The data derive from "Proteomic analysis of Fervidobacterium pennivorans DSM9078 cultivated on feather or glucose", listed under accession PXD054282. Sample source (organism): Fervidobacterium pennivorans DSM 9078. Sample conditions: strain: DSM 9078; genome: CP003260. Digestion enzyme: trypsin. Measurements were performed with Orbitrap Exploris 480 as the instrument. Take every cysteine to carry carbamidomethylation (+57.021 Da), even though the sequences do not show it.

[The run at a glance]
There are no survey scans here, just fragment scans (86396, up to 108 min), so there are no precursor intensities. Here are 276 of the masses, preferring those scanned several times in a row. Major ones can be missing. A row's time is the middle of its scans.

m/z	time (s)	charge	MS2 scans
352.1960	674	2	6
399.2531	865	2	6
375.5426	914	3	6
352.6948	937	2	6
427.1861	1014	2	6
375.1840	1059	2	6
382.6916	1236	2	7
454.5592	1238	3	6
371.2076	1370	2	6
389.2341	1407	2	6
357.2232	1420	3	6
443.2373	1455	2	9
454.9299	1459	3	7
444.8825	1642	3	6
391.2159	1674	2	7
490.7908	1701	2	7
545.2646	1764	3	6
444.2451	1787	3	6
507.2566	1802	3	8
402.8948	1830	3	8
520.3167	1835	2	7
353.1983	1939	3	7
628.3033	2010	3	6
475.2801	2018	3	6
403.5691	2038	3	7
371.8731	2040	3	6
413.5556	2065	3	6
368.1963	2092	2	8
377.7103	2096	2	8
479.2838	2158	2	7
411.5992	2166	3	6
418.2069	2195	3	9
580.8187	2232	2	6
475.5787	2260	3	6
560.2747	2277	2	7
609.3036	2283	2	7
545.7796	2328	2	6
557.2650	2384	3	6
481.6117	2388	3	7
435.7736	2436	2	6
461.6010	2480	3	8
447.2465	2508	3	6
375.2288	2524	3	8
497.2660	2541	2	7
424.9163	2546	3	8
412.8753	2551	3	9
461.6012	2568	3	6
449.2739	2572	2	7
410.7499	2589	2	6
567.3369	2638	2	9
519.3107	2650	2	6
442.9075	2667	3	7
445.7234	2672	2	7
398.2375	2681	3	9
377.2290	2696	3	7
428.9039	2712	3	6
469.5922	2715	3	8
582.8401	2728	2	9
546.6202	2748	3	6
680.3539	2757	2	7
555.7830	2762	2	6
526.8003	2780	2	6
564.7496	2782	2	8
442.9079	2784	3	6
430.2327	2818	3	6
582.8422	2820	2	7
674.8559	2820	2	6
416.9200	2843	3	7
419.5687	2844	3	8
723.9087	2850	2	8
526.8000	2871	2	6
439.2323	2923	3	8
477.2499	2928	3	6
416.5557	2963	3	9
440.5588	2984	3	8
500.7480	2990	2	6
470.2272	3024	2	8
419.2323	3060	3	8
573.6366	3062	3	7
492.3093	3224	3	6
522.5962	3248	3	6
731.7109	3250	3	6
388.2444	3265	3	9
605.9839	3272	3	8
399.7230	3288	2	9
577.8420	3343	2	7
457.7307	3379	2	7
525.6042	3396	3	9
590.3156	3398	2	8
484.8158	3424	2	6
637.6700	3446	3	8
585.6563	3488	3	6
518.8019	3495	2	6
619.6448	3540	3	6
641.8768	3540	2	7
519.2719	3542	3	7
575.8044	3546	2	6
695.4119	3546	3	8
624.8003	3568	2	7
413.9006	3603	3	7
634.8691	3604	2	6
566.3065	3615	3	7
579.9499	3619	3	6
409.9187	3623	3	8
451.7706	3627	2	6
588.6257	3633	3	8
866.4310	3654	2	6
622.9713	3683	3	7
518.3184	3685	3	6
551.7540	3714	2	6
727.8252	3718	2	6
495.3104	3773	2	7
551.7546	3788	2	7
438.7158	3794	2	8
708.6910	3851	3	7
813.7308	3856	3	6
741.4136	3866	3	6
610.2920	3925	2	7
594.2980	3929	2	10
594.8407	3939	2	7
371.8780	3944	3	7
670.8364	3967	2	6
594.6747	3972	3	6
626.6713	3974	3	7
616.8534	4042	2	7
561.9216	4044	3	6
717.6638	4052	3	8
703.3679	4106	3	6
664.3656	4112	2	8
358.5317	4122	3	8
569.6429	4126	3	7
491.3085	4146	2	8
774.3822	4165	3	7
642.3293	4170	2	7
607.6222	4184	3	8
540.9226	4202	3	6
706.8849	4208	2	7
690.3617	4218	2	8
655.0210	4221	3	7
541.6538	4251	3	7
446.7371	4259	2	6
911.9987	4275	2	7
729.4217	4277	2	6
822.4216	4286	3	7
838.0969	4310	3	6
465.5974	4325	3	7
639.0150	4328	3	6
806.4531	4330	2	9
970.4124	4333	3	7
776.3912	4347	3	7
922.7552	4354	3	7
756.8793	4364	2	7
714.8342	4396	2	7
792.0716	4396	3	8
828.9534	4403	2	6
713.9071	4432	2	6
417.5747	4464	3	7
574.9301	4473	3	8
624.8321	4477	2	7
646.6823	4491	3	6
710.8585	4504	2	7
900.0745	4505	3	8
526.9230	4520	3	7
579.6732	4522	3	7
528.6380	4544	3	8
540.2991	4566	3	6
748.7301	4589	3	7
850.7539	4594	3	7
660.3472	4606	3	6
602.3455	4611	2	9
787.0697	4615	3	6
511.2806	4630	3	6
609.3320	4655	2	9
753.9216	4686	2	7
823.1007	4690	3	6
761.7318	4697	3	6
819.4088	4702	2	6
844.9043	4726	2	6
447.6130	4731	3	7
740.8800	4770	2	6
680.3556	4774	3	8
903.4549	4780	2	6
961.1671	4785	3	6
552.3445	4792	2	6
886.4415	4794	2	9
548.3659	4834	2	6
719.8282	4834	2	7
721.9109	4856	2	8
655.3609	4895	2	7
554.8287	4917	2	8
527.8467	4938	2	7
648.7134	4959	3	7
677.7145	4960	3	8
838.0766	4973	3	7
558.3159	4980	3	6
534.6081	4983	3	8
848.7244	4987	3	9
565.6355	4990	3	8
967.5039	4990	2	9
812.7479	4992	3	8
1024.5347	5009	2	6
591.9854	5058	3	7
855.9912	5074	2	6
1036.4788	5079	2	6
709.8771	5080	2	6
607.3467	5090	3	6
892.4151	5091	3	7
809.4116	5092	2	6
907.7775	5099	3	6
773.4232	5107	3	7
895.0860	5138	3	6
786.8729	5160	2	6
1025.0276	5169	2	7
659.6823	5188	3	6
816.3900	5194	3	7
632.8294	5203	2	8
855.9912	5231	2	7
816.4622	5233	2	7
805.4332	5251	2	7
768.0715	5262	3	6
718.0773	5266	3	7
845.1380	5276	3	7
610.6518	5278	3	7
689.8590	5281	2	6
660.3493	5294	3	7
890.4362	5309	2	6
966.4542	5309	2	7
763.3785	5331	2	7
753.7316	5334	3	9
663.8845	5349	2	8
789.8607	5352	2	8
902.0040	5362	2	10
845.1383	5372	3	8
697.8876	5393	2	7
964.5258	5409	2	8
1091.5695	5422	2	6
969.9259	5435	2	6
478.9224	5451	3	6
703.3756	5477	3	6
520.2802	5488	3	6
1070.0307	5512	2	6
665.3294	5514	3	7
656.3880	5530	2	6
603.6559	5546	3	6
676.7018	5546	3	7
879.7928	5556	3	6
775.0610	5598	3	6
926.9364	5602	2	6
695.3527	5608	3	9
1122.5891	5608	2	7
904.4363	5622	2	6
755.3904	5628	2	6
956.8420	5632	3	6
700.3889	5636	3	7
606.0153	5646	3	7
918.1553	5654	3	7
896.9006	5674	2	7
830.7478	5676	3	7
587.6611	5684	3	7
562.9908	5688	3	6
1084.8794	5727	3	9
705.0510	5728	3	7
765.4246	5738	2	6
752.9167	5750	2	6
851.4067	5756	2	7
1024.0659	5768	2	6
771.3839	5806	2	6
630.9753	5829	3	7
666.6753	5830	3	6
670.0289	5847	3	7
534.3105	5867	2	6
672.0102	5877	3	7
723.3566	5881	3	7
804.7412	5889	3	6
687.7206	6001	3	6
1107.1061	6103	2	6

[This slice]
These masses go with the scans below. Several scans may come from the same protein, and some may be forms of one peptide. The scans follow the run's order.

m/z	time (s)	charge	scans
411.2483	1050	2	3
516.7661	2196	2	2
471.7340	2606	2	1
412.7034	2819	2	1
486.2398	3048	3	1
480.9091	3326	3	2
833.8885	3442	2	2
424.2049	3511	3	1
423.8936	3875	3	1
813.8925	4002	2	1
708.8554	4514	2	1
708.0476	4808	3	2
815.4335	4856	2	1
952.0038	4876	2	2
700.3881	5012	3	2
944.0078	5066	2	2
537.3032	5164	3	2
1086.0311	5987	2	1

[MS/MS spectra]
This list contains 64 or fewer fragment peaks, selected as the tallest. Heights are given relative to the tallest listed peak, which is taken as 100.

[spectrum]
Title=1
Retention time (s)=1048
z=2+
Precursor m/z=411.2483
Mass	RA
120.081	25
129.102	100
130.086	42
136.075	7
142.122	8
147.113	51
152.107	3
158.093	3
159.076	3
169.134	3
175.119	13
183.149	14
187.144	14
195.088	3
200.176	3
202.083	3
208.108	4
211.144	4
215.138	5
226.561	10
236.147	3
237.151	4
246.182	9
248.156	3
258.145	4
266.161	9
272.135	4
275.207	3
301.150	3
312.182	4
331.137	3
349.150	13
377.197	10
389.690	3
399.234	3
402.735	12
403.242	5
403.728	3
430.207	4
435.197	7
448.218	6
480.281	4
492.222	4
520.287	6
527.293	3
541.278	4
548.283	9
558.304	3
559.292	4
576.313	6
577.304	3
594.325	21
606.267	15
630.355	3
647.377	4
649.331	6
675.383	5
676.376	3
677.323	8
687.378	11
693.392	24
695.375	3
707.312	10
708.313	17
Matched peaks:
147.113 y1
246.182 y2
480.281 y4
594.325 y5
693.392 y6
576.313 b5
675.383 b6
129.102 y1-18
130.086 y1-17
211.144 b2-17
558.304 b5-18
559.292 b5-17
200.176 a2
402.735 precursor-17^2
301.150 VNS internal
349.150 NSF internal
448.218 VNSF internal
120.081 F immonium
Match: KVNSFVK, probability 0.99
Protein: tRNA (adenine(58)-N(1))-methyltransferase TrmI (Ferpe_1947, H9UEQ3)
Probable co-eluting peptide: LTNDMAR, 2+, precursor 410.70. Ions: y1 175.119, b2 215.138, y3 377.197, y4 492.222, y5 606.267, y6 707.312

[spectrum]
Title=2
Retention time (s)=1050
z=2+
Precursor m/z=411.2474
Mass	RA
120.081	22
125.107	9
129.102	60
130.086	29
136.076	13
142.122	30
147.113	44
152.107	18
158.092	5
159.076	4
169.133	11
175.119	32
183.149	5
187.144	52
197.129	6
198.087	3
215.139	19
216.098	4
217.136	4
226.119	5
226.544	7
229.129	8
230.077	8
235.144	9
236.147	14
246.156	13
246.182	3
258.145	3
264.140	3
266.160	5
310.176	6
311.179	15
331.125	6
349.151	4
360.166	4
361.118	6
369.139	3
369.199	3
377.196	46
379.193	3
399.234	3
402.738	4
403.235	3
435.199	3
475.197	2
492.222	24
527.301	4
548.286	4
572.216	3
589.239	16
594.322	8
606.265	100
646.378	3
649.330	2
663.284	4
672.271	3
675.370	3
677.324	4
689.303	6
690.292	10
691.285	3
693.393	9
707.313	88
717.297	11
Same precursor as scan 1 and at about the same time. Shared peaks include that scan's b6, y1, y2, y5 and y6.
Matched peaks:
147.113 y1
246.182 y2
594.322 y5
693.393 y6
675.370 b6
129.102 y1-18
130.086 y1-17
402.738 precursor-17^2
120.081 F immonium
Match: KVNSFVK, probability 0.90
Protein: tRNA (adenine(58)-N(1))-methyltransferase TrmI (Ferpe_1947, H9UEQ3)
Probable co-eluting peptide: LTNDMAR, 2+, precursor 410.70. Ions: y1 175.119, b2 215.139, y2 246.156, y3 377.196, y4 492.222, y5 606.265, y6 707.313

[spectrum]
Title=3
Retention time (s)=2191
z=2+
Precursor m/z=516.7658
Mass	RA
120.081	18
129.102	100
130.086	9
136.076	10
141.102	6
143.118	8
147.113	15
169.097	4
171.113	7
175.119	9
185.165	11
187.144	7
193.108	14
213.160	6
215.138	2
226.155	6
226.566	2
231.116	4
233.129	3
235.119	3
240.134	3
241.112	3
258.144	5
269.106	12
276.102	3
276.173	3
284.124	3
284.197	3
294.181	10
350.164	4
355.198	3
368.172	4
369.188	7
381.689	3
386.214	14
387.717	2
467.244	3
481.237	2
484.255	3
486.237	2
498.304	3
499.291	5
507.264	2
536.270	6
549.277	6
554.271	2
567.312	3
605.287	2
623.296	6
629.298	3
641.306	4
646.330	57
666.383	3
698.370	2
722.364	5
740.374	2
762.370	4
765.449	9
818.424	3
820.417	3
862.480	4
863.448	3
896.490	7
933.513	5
Matched peaks:
175.119 y1
386.214 y3
549.277 y4
646.330 y5
387.717 y6^2
484.255 b4
369.188 b3-18
231.116 a2
120.081 F immonium
136.076 Y immonium
Match: (-17.03)-QFKPYPNR, probability 0.80
Protein: tRNA (adenine(58)-N(1))-methyltransferase TrmI (Ferpe_1947, H9UEQ3), if the peptide is right

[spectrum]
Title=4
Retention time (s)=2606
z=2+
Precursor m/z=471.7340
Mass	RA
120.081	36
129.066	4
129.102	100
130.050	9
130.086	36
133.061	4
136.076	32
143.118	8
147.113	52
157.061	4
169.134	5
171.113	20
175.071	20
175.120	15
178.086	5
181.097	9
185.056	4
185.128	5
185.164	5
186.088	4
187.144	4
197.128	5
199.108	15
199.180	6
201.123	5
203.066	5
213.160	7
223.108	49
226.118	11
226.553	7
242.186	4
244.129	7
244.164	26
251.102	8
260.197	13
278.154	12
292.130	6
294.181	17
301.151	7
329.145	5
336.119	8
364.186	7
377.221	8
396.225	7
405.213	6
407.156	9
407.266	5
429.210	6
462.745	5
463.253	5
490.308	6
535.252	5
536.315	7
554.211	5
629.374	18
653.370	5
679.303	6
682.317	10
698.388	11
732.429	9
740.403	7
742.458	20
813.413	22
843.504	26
Matched peaks:
147.113 y1
278.154 y2
377.221 y3
490.308 y4
653.370 y5
740.403 y6
203.066 b2
129.102 y1-18
130.086 y1-17
405.213 y7-18^2
185.056 b2-18
175.071 a2
364.186 SYI internal
463.253 SYIV internal
136.076 Y immonium
Match: DSSYIVMK, probability 0.99
Protein: tRNA (adenine(58)-N(1))-methyltransferase TrmI (Ferpe_1947, H9UEQ3)

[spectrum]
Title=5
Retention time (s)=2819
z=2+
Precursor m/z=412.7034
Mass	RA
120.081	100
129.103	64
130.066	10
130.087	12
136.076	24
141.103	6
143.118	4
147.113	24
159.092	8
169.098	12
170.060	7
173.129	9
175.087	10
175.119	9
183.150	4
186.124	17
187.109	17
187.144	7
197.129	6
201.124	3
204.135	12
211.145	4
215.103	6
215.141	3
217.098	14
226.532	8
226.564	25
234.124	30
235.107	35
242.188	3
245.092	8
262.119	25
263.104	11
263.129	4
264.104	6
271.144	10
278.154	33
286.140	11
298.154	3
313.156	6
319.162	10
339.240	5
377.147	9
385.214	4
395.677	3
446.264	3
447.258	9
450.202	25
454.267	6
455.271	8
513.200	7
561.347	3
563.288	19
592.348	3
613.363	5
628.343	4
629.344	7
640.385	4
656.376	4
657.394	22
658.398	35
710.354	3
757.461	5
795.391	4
Matched peaks:
147.113 y1
278.154 y2
450.202 y4
563.288 y5
710.354 y6
262.119 b2
129.103 y1-18
130.087 y1-17
245.092 b2-17
234.124 a2
286.140 LGD internal
120.081 F immonium
Match: NFLGDMK, probability 0.99
Protein: Uncharacterized protein (Ferpe_1673, H9UDY8)

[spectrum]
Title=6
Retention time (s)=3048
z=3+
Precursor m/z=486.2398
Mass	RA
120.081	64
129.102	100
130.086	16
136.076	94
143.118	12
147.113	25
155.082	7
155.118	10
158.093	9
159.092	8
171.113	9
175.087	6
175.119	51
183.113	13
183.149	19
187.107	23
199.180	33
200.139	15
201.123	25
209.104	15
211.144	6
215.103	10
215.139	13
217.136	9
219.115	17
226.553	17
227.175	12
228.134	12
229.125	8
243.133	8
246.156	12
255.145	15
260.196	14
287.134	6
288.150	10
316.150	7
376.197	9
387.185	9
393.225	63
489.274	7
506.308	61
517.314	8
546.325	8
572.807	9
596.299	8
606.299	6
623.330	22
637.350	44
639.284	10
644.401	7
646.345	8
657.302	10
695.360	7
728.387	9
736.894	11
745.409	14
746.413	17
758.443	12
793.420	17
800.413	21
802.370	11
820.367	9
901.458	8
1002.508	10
Matched peaks:
175.119 y1
246.156 y2
393.225 y3
506.308 y4
637.350 y5
800.413 y6
901.458 y7
1002.508 y8
657.302 b6
820.367 b7
158.093 y1-17
376.197 y3-17
183.113 b2-64
219.115 a2
143.118 VA-28 internal
171.113 VA internal
209.104 AH internal
120.081 F immonium
136.076 Y immonium
Match: M(+15.99)VAHTTYMIFAR, probability 0.99
Protein: tRNA (adenine(58)-N(1))-methyltransferase TrmI (Ferpe_1947, H9UEQ3)

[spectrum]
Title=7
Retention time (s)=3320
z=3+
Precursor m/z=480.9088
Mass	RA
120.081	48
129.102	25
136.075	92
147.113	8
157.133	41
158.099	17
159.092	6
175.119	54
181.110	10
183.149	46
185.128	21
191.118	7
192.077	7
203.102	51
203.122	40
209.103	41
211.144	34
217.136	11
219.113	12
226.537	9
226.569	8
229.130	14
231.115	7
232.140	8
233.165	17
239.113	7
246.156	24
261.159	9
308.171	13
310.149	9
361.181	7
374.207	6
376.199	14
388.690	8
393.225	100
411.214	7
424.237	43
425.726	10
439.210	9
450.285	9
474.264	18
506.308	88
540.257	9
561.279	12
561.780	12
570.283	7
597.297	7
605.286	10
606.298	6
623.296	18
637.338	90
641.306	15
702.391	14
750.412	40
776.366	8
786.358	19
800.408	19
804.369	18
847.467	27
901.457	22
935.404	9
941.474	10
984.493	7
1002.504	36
Against scan 6, the neutral mass is about 15.99 Da lighter. Shared peaks include that scan's y1, y2, y3, y4, y6, y7 and y8. Moved by the same mass: that scan's b6 to 641.306, b7 to 804.369.
Matched peaks:
175.119 y1
246.156 y2
393.225 y3
506.308 y4
800.408 y6
901.457 y7
1002.504 y8
570.283 y9^2
231.115 b2
439.210 b4
540.257 b5
641.306 b6
804.369 b7
935.404 b8
229.130 y2-17
376.199 y3-17
984.493 y8-18
561.279 y9-18^2
597.297 y10-17^2
623.296 b6-18
786.358 b7-18
203.122 a2
411.214 a4
191.118 FA-28 internal
203.102 TT internal
209.103 AH internal
219.113 FA internal
233.165 IF-28 internal
239.113 HT internal
261.159 IF internal
308.171 VAH internal
310.149 AHT internal
120.081 F immonium
136.075 Y immonium
561.780 y9-18^2 iso1
Match: MVAHTTYMIFAR, probability 0.99
Protein: tRNA (adenine(58)-N(1))-methyltransferase TrmI (Ferpe_1947, H9UEQ3)
Probable co-eluting peptide: IPLYLEGR, 2+, precursor 480.78. Ions: b2 211.144, y2 232.140, y3 361.181, y4 474.264, y6 750.412, y7 847.467

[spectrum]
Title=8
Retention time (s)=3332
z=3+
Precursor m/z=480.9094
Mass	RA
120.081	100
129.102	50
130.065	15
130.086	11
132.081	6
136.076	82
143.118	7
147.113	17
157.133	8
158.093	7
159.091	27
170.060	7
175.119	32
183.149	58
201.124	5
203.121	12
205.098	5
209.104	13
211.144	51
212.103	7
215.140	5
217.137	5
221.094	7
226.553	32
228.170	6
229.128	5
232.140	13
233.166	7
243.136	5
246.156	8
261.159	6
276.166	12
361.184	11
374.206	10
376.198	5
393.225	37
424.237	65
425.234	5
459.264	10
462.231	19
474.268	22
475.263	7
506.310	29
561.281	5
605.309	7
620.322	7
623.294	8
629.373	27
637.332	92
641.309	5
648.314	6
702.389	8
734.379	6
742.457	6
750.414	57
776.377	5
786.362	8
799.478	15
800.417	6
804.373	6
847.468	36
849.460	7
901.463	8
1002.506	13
The same precursor as scan 7 and at about the same time. Shared peaks include scan 7's b7, y1, y2, y3, y4, y6, y7 and y8.
Matched peaks:
175.119 y1
246.156 y2
393.225 y3
506.310 y4
800.417 y6
901.463 y7
1002.506 y8
641.309 b6
804.373 b7
158.093 y1-17
229.128 y2-17
376.198 y3-17
620.322 y5-17
561.281 y9-18^2
623.294 b6-18
786.362 b7-18
203.121 a2
776.377 a7
120.081 F immonium
136.076 Y immonium
Match: MVAHTTYMIFAR, probability 0.99
Protein: tRNA (adenine(58)-N(1))-methyltransferase TrmI (Ferpe_1947, H9UEQ3)
Probable co-eluting peptide: IPLYLEGR, 2+, precursor 480.78. Ions: b2 211.144, y2 232.140, y3 361.184, y4 474.268, y5 637.332, y6 750.414, y7 847.468

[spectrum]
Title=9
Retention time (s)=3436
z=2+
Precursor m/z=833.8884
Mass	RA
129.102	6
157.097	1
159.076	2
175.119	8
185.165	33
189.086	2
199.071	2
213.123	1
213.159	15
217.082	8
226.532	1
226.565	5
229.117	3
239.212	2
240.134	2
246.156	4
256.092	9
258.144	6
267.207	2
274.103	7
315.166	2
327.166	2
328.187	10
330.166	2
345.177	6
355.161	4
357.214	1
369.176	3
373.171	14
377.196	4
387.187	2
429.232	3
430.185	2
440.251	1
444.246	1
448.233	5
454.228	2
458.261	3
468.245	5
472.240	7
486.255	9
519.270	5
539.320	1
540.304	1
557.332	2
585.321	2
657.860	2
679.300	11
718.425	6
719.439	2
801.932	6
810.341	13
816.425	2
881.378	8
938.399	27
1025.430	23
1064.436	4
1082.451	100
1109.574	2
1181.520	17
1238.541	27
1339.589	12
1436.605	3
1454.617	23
Matched peaks:
175.119 y1
246.156 y2
377.196 y3
448.233 y4
519.270 y5
679.300 y6
810.341 y7
881.378 y8
938.399 y9
1025.430 y10
1082.451 y11
1181.520 y12
1238.541 y13
1339.589 y14
1454.617 y15
213.159 b2
328.187 b3
429.232 b4
486.255 b5
585.321 b6
1064.436 y11-18
1436.605 y15-18
468.245 b5-18
185.165 a2
458.261 a5
557.332 a6
129.102 GV-28 internal
157.097 GV internal
159.076 TG internal
189.086 DT-28 internal
199.071 DT-18 internal
217.082 DT internal
229.117 ID internal
240.134 TGV-18 internal
256.092 DTG-18 internal
258.144 TGV internal
274.103 DTG internal
315.166 TGVG internal
330.166 IDT internal
373.171 DTGV internal
387.187 IDTG internal
Match: VIDTGVGSGAMCAAMAR, probability 0.99
Protein: tRNA (adenine(58)-N(1))-methyltransferase TrmI (Ferpe_1947, H9UEQ3)

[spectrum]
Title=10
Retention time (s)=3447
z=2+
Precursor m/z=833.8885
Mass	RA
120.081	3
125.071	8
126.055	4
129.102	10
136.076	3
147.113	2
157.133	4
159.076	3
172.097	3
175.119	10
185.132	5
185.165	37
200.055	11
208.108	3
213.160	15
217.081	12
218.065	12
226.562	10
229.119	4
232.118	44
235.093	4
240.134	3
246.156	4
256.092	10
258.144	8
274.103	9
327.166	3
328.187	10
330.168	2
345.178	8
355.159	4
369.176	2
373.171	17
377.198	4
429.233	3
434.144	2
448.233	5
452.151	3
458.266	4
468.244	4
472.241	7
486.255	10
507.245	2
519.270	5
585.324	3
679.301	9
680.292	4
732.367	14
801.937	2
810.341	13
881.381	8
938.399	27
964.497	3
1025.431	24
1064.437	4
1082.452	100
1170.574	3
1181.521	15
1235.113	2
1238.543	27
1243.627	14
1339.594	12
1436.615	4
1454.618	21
The same precursor as scan 9 and at about the same time. The peaks in common include scan 9's y8, y9, y10, y11, y12, y13, y14 and y15.
Matched peaks:
175.119 y1
246.156 y2
377.198 y3
448.233 y4
519.270 y5
679.301 y6
810.341 y7
881.381 y8
938.399 y9
1025.431 y10
1082.452 y11
1181.521 y12
1238.543 y13
1339.594 y14
1454.618 y15
213.160 b2
328.187 b3
429.233 b4
486.255 b5
585.324 b6
1064.437 y11-18
1436.615 y15-18
468.244 b5-18
185.165 a2
159.076 TG internal
217.081 DT internal
229.119 ID internal
240.134 TGV-18 internal
256.092 DTG-18 internal
258.144 TGV internal
274.103 DTG internal
330.168 IDT internal
373.171 DTGV internal
Match: VIDTGVGSGAMCAAMAR, probability 0.99
Protein: tRNA (adenine(58)-N(1))-methyltransferase TrmI (Ferpe_1947, H9UEQ3)

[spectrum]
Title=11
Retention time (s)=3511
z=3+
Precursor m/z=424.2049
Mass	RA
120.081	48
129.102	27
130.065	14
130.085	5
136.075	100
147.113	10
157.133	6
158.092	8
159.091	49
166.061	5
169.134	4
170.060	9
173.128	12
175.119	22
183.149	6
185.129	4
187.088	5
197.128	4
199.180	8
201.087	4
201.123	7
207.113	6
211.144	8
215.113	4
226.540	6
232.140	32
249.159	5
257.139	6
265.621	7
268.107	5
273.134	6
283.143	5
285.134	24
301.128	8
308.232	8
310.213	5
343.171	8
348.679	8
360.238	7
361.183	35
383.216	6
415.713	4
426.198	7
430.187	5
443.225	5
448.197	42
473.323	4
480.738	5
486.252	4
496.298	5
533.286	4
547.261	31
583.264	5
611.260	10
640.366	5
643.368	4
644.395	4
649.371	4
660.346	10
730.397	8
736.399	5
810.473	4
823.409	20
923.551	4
Matched peaks:
175.119 y1
232.140 y2
361.183 y3
547.261 y4
660.346 y5
823.409 y6
480.738 y7^2
448.197 b3
611.260 b4
158.092 y1-17
215.113 y2-17
343.171 y3-18
265.621 y4-17^2
430.187 b3-18
283.143 a2
583.264 a4
257.139 FH-28 internal
273.134 HY-28 internal
285.134 FH internal
301.128 HY internal
120.081 F immonium
136.075 Y immonium
159.091 W immonium
Match: YFHYIWEGR, probability 0.99
Protein: Uncharacterized protein (Ferpe_1673, H9UDY8)

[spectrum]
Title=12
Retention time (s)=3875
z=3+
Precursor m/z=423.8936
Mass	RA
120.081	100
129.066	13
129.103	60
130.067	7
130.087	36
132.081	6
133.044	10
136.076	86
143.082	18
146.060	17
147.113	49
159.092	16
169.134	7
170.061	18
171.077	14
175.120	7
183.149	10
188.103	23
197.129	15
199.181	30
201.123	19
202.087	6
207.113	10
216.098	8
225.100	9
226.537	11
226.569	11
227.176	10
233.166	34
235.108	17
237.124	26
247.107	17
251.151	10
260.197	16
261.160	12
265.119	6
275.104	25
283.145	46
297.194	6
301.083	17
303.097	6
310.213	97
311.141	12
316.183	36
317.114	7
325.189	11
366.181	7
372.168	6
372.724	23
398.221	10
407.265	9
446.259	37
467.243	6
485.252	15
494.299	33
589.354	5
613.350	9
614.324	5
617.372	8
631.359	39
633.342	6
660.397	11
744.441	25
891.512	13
Matched peaks:
147.113 y1
260.197 y2
407.265 y3
494.299 y4
631.359 y5
316.183 y5^2
744.441 y6
372.724 y6^2
891.512 y7
446.259 y7^2
216.098 b2
129.103 y1-18
130.087 y1-17
613.350 y5-18
188.103 a2
207.113 SF-28 internal
225.100 HS internal
233.166 FL-28 internal
235.108 SF internal
237.124 TY-28 internal
247.107 TY-18 internal
251.151 LH internal
261.160 FL internal
265.119 TY internal
283.145 YF-28 internal
311.141 YF internal
372.168 HSF internal
398.221 FLH internal
485.252 FLHS internal
120.081 F immonium
136.076 Y immonium
Match: NTYFLHSFLK, probability 0.99
Protein: Uncharacterized protein (Ferpe_1673, H9UDY8)

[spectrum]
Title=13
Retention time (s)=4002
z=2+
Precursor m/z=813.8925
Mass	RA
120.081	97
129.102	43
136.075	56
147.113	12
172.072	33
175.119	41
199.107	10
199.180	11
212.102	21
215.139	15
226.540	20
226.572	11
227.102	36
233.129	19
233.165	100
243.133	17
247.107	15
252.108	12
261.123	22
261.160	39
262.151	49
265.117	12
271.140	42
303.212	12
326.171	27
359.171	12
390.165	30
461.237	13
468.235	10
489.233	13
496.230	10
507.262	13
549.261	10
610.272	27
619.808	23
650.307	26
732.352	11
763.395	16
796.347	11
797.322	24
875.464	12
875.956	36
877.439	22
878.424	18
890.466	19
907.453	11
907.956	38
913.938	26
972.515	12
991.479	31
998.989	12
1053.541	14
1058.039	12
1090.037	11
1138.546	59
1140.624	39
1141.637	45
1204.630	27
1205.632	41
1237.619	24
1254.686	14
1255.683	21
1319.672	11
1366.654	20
Matched peaks:
175.119 y1
262.151 y2
549.261 y5
650.307 y6
763.395 y7
877.439 y8
991.479 y9
1138.546 y10
1237.619 y11
1366.654 y12
732.352 y13^2
261.123 b2
390.165 b3
489.233 b4
359.171 y3-18
233.129 a2
461.237 a4
326.171 PEV internal
120.081 F immonium
136.075 Y immonium
Match: YPEVFNNLTTADSR, probability 0.99
Protein: Uncharacterized protein (Ferpe_1673, H9UDY8)

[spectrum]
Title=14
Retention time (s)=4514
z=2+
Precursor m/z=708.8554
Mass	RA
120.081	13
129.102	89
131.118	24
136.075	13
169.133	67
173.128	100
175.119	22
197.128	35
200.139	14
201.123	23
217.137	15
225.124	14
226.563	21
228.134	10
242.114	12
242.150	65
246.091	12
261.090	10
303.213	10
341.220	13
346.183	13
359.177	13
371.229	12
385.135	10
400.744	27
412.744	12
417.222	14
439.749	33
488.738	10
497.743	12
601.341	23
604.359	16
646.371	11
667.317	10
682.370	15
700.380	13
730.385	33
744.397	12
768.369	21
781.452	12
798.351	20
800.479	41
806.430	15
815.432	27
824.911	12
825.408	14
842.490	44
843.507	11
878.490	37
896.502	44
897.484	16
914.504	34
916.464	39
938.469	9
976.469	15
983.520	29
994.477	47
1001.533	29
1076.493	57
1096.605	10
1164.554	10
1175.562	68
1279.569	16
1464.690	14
Matched peaks:
175.119 y1
346.183 y4
417.222 y5
601.341 y7
730.385 y8
916.464 y9
1076.493 y10
1175.562 y11
242.150 b2
341.220 b3
225.124 b2-17
Match: IQVCWEALAGGGR, probability 0.99
Protein: tRNA (adenine(58)-N(1))-methyltransferase TrmI (Ferpe_1947, H9UEQ3)

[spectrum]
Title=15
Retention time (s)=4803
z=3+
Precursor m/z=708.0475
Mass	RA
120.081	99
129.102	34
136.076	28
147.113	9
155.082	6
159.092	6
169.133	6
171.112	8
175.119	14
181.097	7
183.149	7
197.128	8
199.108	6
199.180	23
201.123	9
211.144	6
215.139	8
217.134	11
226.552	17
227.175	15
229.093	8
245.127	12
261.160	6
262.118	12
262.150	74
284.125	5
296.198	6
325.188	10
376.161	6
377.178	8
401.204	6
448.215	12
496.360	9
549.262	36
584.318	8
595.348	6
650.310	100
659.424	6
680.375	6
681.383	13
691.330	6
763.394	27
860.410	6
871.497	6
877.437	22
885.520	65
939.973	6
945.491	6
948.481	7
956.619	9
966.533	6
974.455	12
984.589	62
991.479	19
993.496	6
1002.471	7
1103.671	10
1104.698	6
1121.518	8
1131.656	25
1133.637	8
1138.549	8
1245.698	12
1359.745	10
Relative to scan 13, the neutral mass is about 495.35 Da heavier. Recurring here: that scan's y1, y2, y5, y6, y7, y8, y9 and y10. Moved by the same mass: scan 13's b3 to 885.520 (b7 here), b4 to 984.589 (b8 here).
Matched peaks:
175.119 y1
262.150 y2
377.178 y3
448.215 y4
549.262 y5
650.310 y6
763.394 y7
877.437 y8
991.479 y9
1138.549 y10
948.481 y16^2
227.175 b2
496.360 b4
659.424 b5
885.520 b7
984.589 b8
1131.656 b9
1245.698 b10
1359.745 b11
680.375 b11^2
245.127 y2-17
860.410 y8-17
974.455 y9-17
1121.518 y10-17
939.973 y16-17^2
199.180 a2
197.128 LT-18 internal
215.139 LT internal
229.093 NN internal
262.118 FN internal
376.161 FNN internal
120.081 F immonium
136.076 Y immonium
Match: LLIRYPEVFNNLTTADSR, probability 0.99
Protein: Uncharacterized protein (Ferpe_1673, H9UDY8)

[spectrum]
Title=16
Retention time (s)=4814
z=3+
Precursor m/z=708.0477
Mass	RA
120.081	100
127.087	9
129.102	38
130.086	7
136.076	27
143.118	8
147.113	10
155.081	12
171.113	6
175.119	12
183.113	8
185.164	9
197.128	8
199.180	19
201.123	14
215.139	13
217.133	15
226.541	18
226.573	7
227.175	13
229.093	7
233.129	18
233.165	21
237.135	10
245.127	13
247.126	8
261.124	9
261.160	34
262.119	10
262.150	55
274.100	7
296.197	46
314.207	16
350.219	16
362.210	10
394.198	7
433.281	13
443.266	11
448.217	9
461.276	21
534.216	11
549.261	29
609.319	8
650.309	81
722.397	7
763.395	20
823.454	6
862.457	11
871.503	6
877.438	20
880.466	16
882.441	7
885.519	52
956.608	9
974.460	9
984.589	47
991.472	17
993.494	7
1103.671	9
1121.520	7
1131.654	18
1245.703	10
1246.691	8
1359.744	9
The same precursor as scan 15 and at about the same time. The peaks in common include that scan's y1, y2, y4, y5, y6, y7, y8 and y9.
Matched peaks:
175.119 y1
262.150 y2
448.217 y4
549.261 y5
650.309 y6
763.395 y7
877.438 y8
991.472 y9
227.175 b2
885.519 b7
443.266 b7^2
984.589 b8
1131.654 b9
1245.703 b10
1359.744 b11
245.127 y2-17
974.460 y9-17
1121.520 y10-17
199.180 a2
197.128 LT-18 internal
215.139 LT internal
229.093 NN internal
233.129 YP-28 internal
261.124 YP internal
262.119 FN internal
120.081 F immonium
136.076 Y immonium
Match: LLIRYPEVFNNLTTADSR, probability 0.99
Protein: Uncharacterized protein (Ferpe_1673, H9UDY8)

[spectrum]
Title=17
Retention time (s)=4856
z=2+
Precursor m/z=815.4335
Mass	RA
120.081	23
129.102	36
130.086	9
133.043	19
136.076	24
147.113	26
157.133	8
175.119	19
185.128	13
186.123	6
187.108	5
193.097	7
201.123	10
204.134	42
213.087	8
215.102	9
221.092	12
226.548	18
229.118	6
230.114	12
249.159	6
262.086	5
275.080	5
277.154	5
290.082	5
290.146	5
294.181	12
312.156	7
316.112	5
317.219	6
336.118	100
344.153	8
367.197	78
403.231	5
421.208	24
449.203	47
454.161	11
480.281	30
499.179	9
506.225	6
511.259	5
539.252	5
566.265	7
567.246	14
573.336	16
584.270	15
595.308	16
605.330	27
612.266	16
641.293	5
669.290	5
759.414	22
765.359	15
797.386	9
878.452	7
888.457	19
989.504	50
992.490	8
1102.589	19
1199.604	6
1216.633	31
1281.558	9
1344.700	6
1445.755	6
Matched peaks:
175.119 y1
290.146 y2
403.231 y3
573.336 y5
759.414 y6
888.457 y7
989.504 y8
1102.589 y9
1216.633 y10
1344.700 y11
185.128 b2
1199.604 y10-17
157.133 a2
Match: LATQNLTEWGLIDR, probability 0.99
Protein: tRNA (adenine(58)-N(1))-methyltransferase TrmI (Ferpe_1947, H9UEQ3)
Probable co-eluting peptide: VDEATCIGCGVCENLCPDVFK, 3+, precursor 815.02. Ions: y1 147.113, b2 215.102, y2 294.181, y5 605.330, y6 765.359, y8 992.490, y10 1281.558

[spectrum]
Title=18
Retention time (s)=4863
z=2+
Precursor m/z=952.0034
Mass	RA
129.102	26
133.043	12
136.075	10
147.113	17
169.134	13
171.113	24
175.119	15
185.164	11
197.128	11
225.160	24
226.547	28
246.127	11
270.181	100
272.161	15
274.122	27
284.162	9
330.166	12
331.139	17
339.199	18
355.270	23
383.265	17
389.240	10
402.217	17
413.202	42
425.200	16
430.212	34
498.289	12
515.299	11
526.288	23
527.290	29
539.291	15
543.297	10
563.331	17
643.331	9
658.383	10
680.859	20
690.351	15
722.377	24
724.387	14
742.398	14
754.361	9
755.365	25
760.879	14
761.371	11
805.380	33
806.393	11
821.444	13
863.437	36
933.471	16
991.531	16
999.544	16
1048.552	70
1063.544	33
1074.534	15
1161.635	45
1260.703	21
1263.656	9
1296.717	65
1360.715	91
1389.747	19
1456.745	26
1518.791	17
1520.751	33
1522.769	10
Matched peaks:
147.113 y1
389.240 y3
722.377 y6
821.444 y7
1063.544 y9
1263.656 y11
1360.715 y12
680.859 y12^2
1520.751 y13
760.879 y13^2
171.113 b2
270.181 b3
383.265 b4
543.297 b5
129.102 y1-18
999.544 y9-64
1296.717 y12-64
1456.745 y13-64
355.270 a4
515.299 a5
430.212 GVIC internal
133.043 C(cam) immonium
Match: IGVICPTVNQVSM(+15.99)VLEK, probability 0.99
Protein: tRNA (adenine(58)-N(1))-methyltransferase TrmI (Ferpe_1947, H9UEQ3)

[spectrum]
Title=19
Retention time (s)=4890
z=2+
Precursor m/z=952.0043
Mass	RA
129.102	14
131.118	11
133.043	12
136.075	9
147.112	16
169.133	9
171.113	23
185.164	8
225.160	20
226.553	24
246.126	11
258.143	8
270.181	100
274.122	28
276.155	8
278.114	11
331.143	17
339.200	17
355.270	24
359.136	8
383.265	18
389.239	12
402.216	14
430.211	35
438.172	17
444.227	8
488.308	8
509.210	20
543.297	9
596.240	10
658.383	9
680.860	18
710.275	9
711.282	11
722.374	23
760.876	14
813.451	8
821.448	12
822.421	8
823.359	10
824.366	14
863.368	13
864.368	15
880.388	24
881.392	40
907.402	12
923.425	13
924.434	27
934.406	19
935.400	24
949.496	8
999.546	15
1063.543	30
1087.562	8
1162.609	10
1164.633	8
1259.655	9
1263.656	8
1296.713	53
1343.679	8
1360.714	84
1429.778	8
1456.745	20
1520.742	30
Same precursor as scan 18 and at about the same time. Recurring here: scan 18's y6, y7, y9, y11, y12, y12^2, y13 and y13^2.
Matched peaks:
147.112 y1
276.155 y2
389.239 y3
488.308 y4
722.374 y6
821.448 y7
949.496 y8
1063.543 y9
1162.609 y10
1263.656 y11
1360.714 y12
680.860 y12^2
1520.742 y13
760.876 y13^2
171.113 b2
270.181 b3
383.265 b4
543.297 b5
129.102 y1-18
258.143 y2-18
999.546 y9-64
1296.713 y12-64
1343.679 y12-17
1456.745 y13-64
355.270 a4
359.136 CPT internal
430.211 GVIC internal
133.043 C(cam) immonium
Match: IGVICPTVNQVSM(+15.99)VLEK, probability 0.99
Protein: tRNA (adenine(58)-N(1))-methyltransferase TrmI (Ferpe_1947, H9UEQ3)

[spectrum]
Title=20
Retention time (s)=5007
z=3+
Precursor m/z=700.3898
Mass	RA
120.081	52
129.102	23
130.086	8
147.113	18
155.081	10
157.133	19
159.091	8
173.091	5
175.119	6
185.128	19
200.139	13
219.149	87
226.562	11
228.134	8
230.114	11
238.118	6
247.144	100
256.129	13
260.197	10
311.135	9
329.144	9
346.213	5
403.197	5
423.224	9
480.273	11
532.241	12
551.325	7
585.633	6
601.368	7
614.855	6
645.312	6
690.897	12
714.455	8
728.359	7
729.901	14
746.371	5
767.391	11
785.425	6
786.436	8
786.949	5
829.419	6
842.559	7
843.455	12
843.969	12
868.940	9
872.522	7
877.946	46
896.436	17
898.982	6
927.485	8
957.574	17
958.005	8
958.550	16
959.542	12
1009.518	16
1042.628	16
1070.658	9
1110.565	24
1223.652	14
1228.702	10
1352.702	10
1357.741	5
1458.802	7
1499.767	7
Against scan 17, this peptide measures about 469.30 Da heavier. Shared peaks include that scan's b2. Moved by the same mass: scan 17's y3 to 872.522 (y7 here), y5 to 1042.628 (y9 here), y6 to 1228.702 (y10 here), y7 to 1357.741 (y11 here), y8 to 1458.802 (y12 here).
Matched peaks:
147.113 y1
260.197 y2
872.522 y7
1042.628 y9
1228.702 y10
614.855 y10^2
1357.741 y11
1458.802 y12
729.901 y12^2
786.436 y13^2
843.455 y14^2
958.005 y16^2
185.128 b2
129.102 y1-18
130.086 y1-17
898.982 y15-17^2
157.133 a2
159.091 W immonium
Match: LATQNLTEWGLIDRVELK, probability 0.99
Protein: tRNA (adenine(58)-N(1))-methyltransferase TrmI (Ferpe_1947, H9UEQ3)

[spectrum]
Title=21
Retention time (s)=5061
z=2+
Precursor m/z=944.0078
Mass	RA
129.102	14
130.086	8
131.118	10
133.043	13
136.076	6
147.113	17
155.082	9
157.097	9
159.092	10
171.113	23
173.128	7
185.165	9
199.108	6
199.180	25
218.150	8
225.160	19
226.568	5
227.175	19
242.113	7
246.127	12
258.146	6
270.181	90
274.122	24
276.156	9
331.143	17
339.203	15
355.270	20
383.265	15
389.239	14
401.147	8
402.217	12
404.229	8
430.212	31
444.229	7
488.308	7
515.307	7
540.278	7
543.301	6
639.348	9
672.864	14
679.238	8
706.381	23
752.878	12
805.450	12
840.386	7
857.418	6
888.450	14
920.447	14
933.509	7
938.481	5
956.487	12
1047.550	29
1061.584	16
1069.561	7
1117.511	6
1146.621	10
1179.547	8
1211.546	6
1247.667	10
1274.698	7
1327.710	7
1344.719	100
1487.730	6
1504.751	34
Relative to scan 18, this peptide measures about 15.99 Da lighter. Recurring here: that scan's b2, b3, b4, b5, y1 and y3. Shifted by that mass: that scan's y6 to 706.381, y7 to 805.450, y9 to 1047.550, y11 to 1247.667, y12 to 1344.719.
Matched peaks:
147.113 y1
276.156 y2
389.239 y3
488.308 y4
706.381 y6
805.450 y7
933.509 y8
1047.550 y9
1146.621 y10
1247.667 y11
1344.719 y12
672.864 y12^2
1504.751 y13
752.878 y13^2
171.113 b2
270.181 b3
383.265 b4
543.301 b5
129.102 y1-18
130.086 y1-17
258.146 y2-18
1487.730 y13-17
355.270 a4
157.097 GV internal
199.108 PT internal
246.127 IC-28 internal
274.122 IC internal
430.212 GVIC internal
540.278 PTVNQ internal
639.348 PTVNQV internal
133.043 C(cam) immonium
Match: IGVICPTVNQVSMVLEK, probability 0.99
Protein: tRNA (adenine(58)-N(1))-methyltransferase TrmI (Ferpe_1947, H9UEQ3)

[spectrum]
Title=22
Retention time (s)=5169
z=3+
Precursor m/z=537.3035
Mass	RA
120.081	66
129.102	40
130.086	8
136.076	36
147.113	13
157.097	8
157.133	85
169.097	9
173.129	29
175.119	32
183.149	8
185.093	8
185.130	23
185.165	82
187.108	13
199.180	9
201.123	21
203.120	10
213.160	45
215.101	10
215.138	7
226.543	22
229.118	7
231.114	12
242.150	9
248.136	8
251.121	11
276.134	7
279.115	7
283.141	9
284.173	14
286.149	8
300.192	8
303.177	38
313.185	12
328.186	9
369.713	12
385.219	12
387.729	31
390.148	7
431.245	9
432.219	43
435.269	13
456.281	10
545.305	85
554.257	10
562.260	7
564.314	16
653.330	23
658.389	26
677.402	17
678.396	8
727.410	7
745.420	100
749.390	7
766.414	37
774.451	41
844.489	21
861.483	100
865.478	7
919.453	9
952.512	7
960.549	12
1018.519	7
Matched peaks:
175.119 y1
303.177 y2
432.219 y3
545.305 y4
658.389 y5
745.420 y6
844.489 y7
554.257 b4
653.330 b5
766.414 b6
865.478 b7
952.512 b8
286.149 y2-17
727.410 y6-18
749.390 b6-17
283.141 a2
300.192 LVS internal
328.186 DVL internal
456.281 KDVL internal
120.081 F immonium
136.076 Y immonium
Match: FYKDVLVSLLEQR, probability 0.99
Protein: Uncharacterized protein (Ferpe_1673, H9UDY8)

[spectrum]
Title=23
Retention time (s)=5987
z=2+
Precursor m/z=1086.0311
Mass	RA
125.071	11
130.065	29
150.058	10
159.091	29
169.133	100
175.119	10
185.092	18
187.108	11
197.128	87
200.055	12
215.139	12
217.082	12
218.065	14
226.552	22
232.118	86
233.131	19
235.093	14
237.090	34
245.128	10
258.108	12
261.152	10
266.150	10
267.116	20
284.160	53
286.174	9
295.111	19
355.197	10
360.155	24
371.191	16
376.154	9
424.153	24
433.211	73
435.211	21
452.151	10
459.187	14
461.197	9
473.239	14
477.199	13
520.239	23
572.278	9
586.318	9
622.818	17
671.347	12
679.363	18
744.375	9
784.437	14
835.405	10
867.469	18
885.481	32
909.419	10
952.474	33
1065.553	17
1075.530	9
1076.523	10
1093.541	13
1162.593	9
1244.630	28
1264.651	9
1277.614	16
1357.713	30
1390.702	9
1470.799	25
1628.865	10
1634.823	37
Matched peaks:
175.119 y1
835.405 y6
1162.593 y9
1277.614 y10
1390.702 y11
1634.823 y13
295.111 b2
424.153 b3
267.116 a2
159.091 W immonium
Match: MYELPFIDVEVWETLMR, probability 0.90
Protein: tRNA (adenine(58)-N(1))-methyltransferase TrmI (Ferpe_1947, H9UEQ3)

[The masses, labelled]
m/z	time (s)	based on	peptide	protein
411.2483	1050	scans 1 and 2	KVNSFVK	tRNA (adenine(58)-N(1))-methyltransferase TrmI (H9UEQ3)
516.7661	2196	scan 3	(-17.03)-QFKPYPNR (uncertain)	tRNA (adenine(58)-N(1))-methyltransferase TrmI (H9UEQ3), if the peptide is right
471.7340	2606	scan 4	DSSYIVMK	tRNA (adenine(58)-N(1))-methyltransferase TrmI (H9UEQ3)
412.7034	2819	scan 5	NFLGDMK	Uncharacterized protein (H9UDY8)
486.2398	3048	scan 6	M(+15.99)VAHTTYMIFAR	tRNA (adenine(58)-N(1))-methyltransferase TrmI (H9UEQ3)
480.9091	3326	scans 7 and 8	MVAHTTYMIFAR	tRNA (adenine(58)-N(1))-methyltransferase TrmI (H9UEQ3)
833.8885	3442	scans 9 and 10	VIDTGVGSGAMCAAMAR	tRNA (adenine(58)-N(1))-methyltransferase TrmI (H9UEQ3)
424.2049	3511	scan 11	YFHYIWEGR	Uncharacterized protein (H9UDY8)
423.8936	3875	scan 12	NTYFLHSFLK	Uncharacterized protein (H9UDY8)
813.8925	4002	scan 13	YPEVFNNLTTADSR	Uncharacterized protein (H9UDY8)
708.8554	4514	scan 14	IQVCWEALAGGGR	tRNA (adenine(58)-N(1))-methyltransferase TrmI (H9UEQ3)
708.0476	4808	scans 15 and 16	LLIRYPEVFNNLTTADSR	Uncharacterized protein (H9UDY8)
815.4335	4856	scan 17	LATQNLTEWGLIDR	tRNA (adenine(58)-N(1))-methyltransferase TrmI (H9UEQ3)
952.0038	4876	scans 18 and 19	IGVICPTVNQVSM(+15.99)VLEK	tRNA (adenine(58)-N(1))-methyltransferase TrmI (H9UEQ3)
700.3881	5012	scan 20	LATQNLTEWGLIDRVELK	tRNA (adenine(58)-N(1))-methyltransferase TrmI (H9UEQ3)
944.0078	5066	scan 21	IGVICPTVNQVSMVLEK	tRNA (adenine(58)-N(1))-methyltransferase TrmI (H9UEQ3)
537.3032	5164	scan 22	FYKDVLVSLLEQR	Uncharacterized protein (H9UDY8)
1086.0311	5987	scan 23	MYELPFIDVEVWETLMR	tRNA (adenine(58)-N(1))-methyltransferase TrmI (H9UEQ3)

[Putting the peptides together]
- Scans 1, 2, 4, 6, 7, 8, 9, 10, 14, 17, 18, 19, 20, 21 and 23: 9 peptides of tRNA (adenine(58)-N(1))-methyltransferase TrmI (Ferpe_1947, H9UEQ3). These scans cover residues 86-93, 102-118, 138-155, 182-228 and 243-261 of its 289 residues. Scan 3 may belong here too.
- Scans 5, 11, 12, 13, 15, 16 and 22: 6 peptides of Uncharacterized protein (Ferpe_1673, H9UDY8). These scans cover residues 48-65, 102-111 and 157-185 of its 187 residues.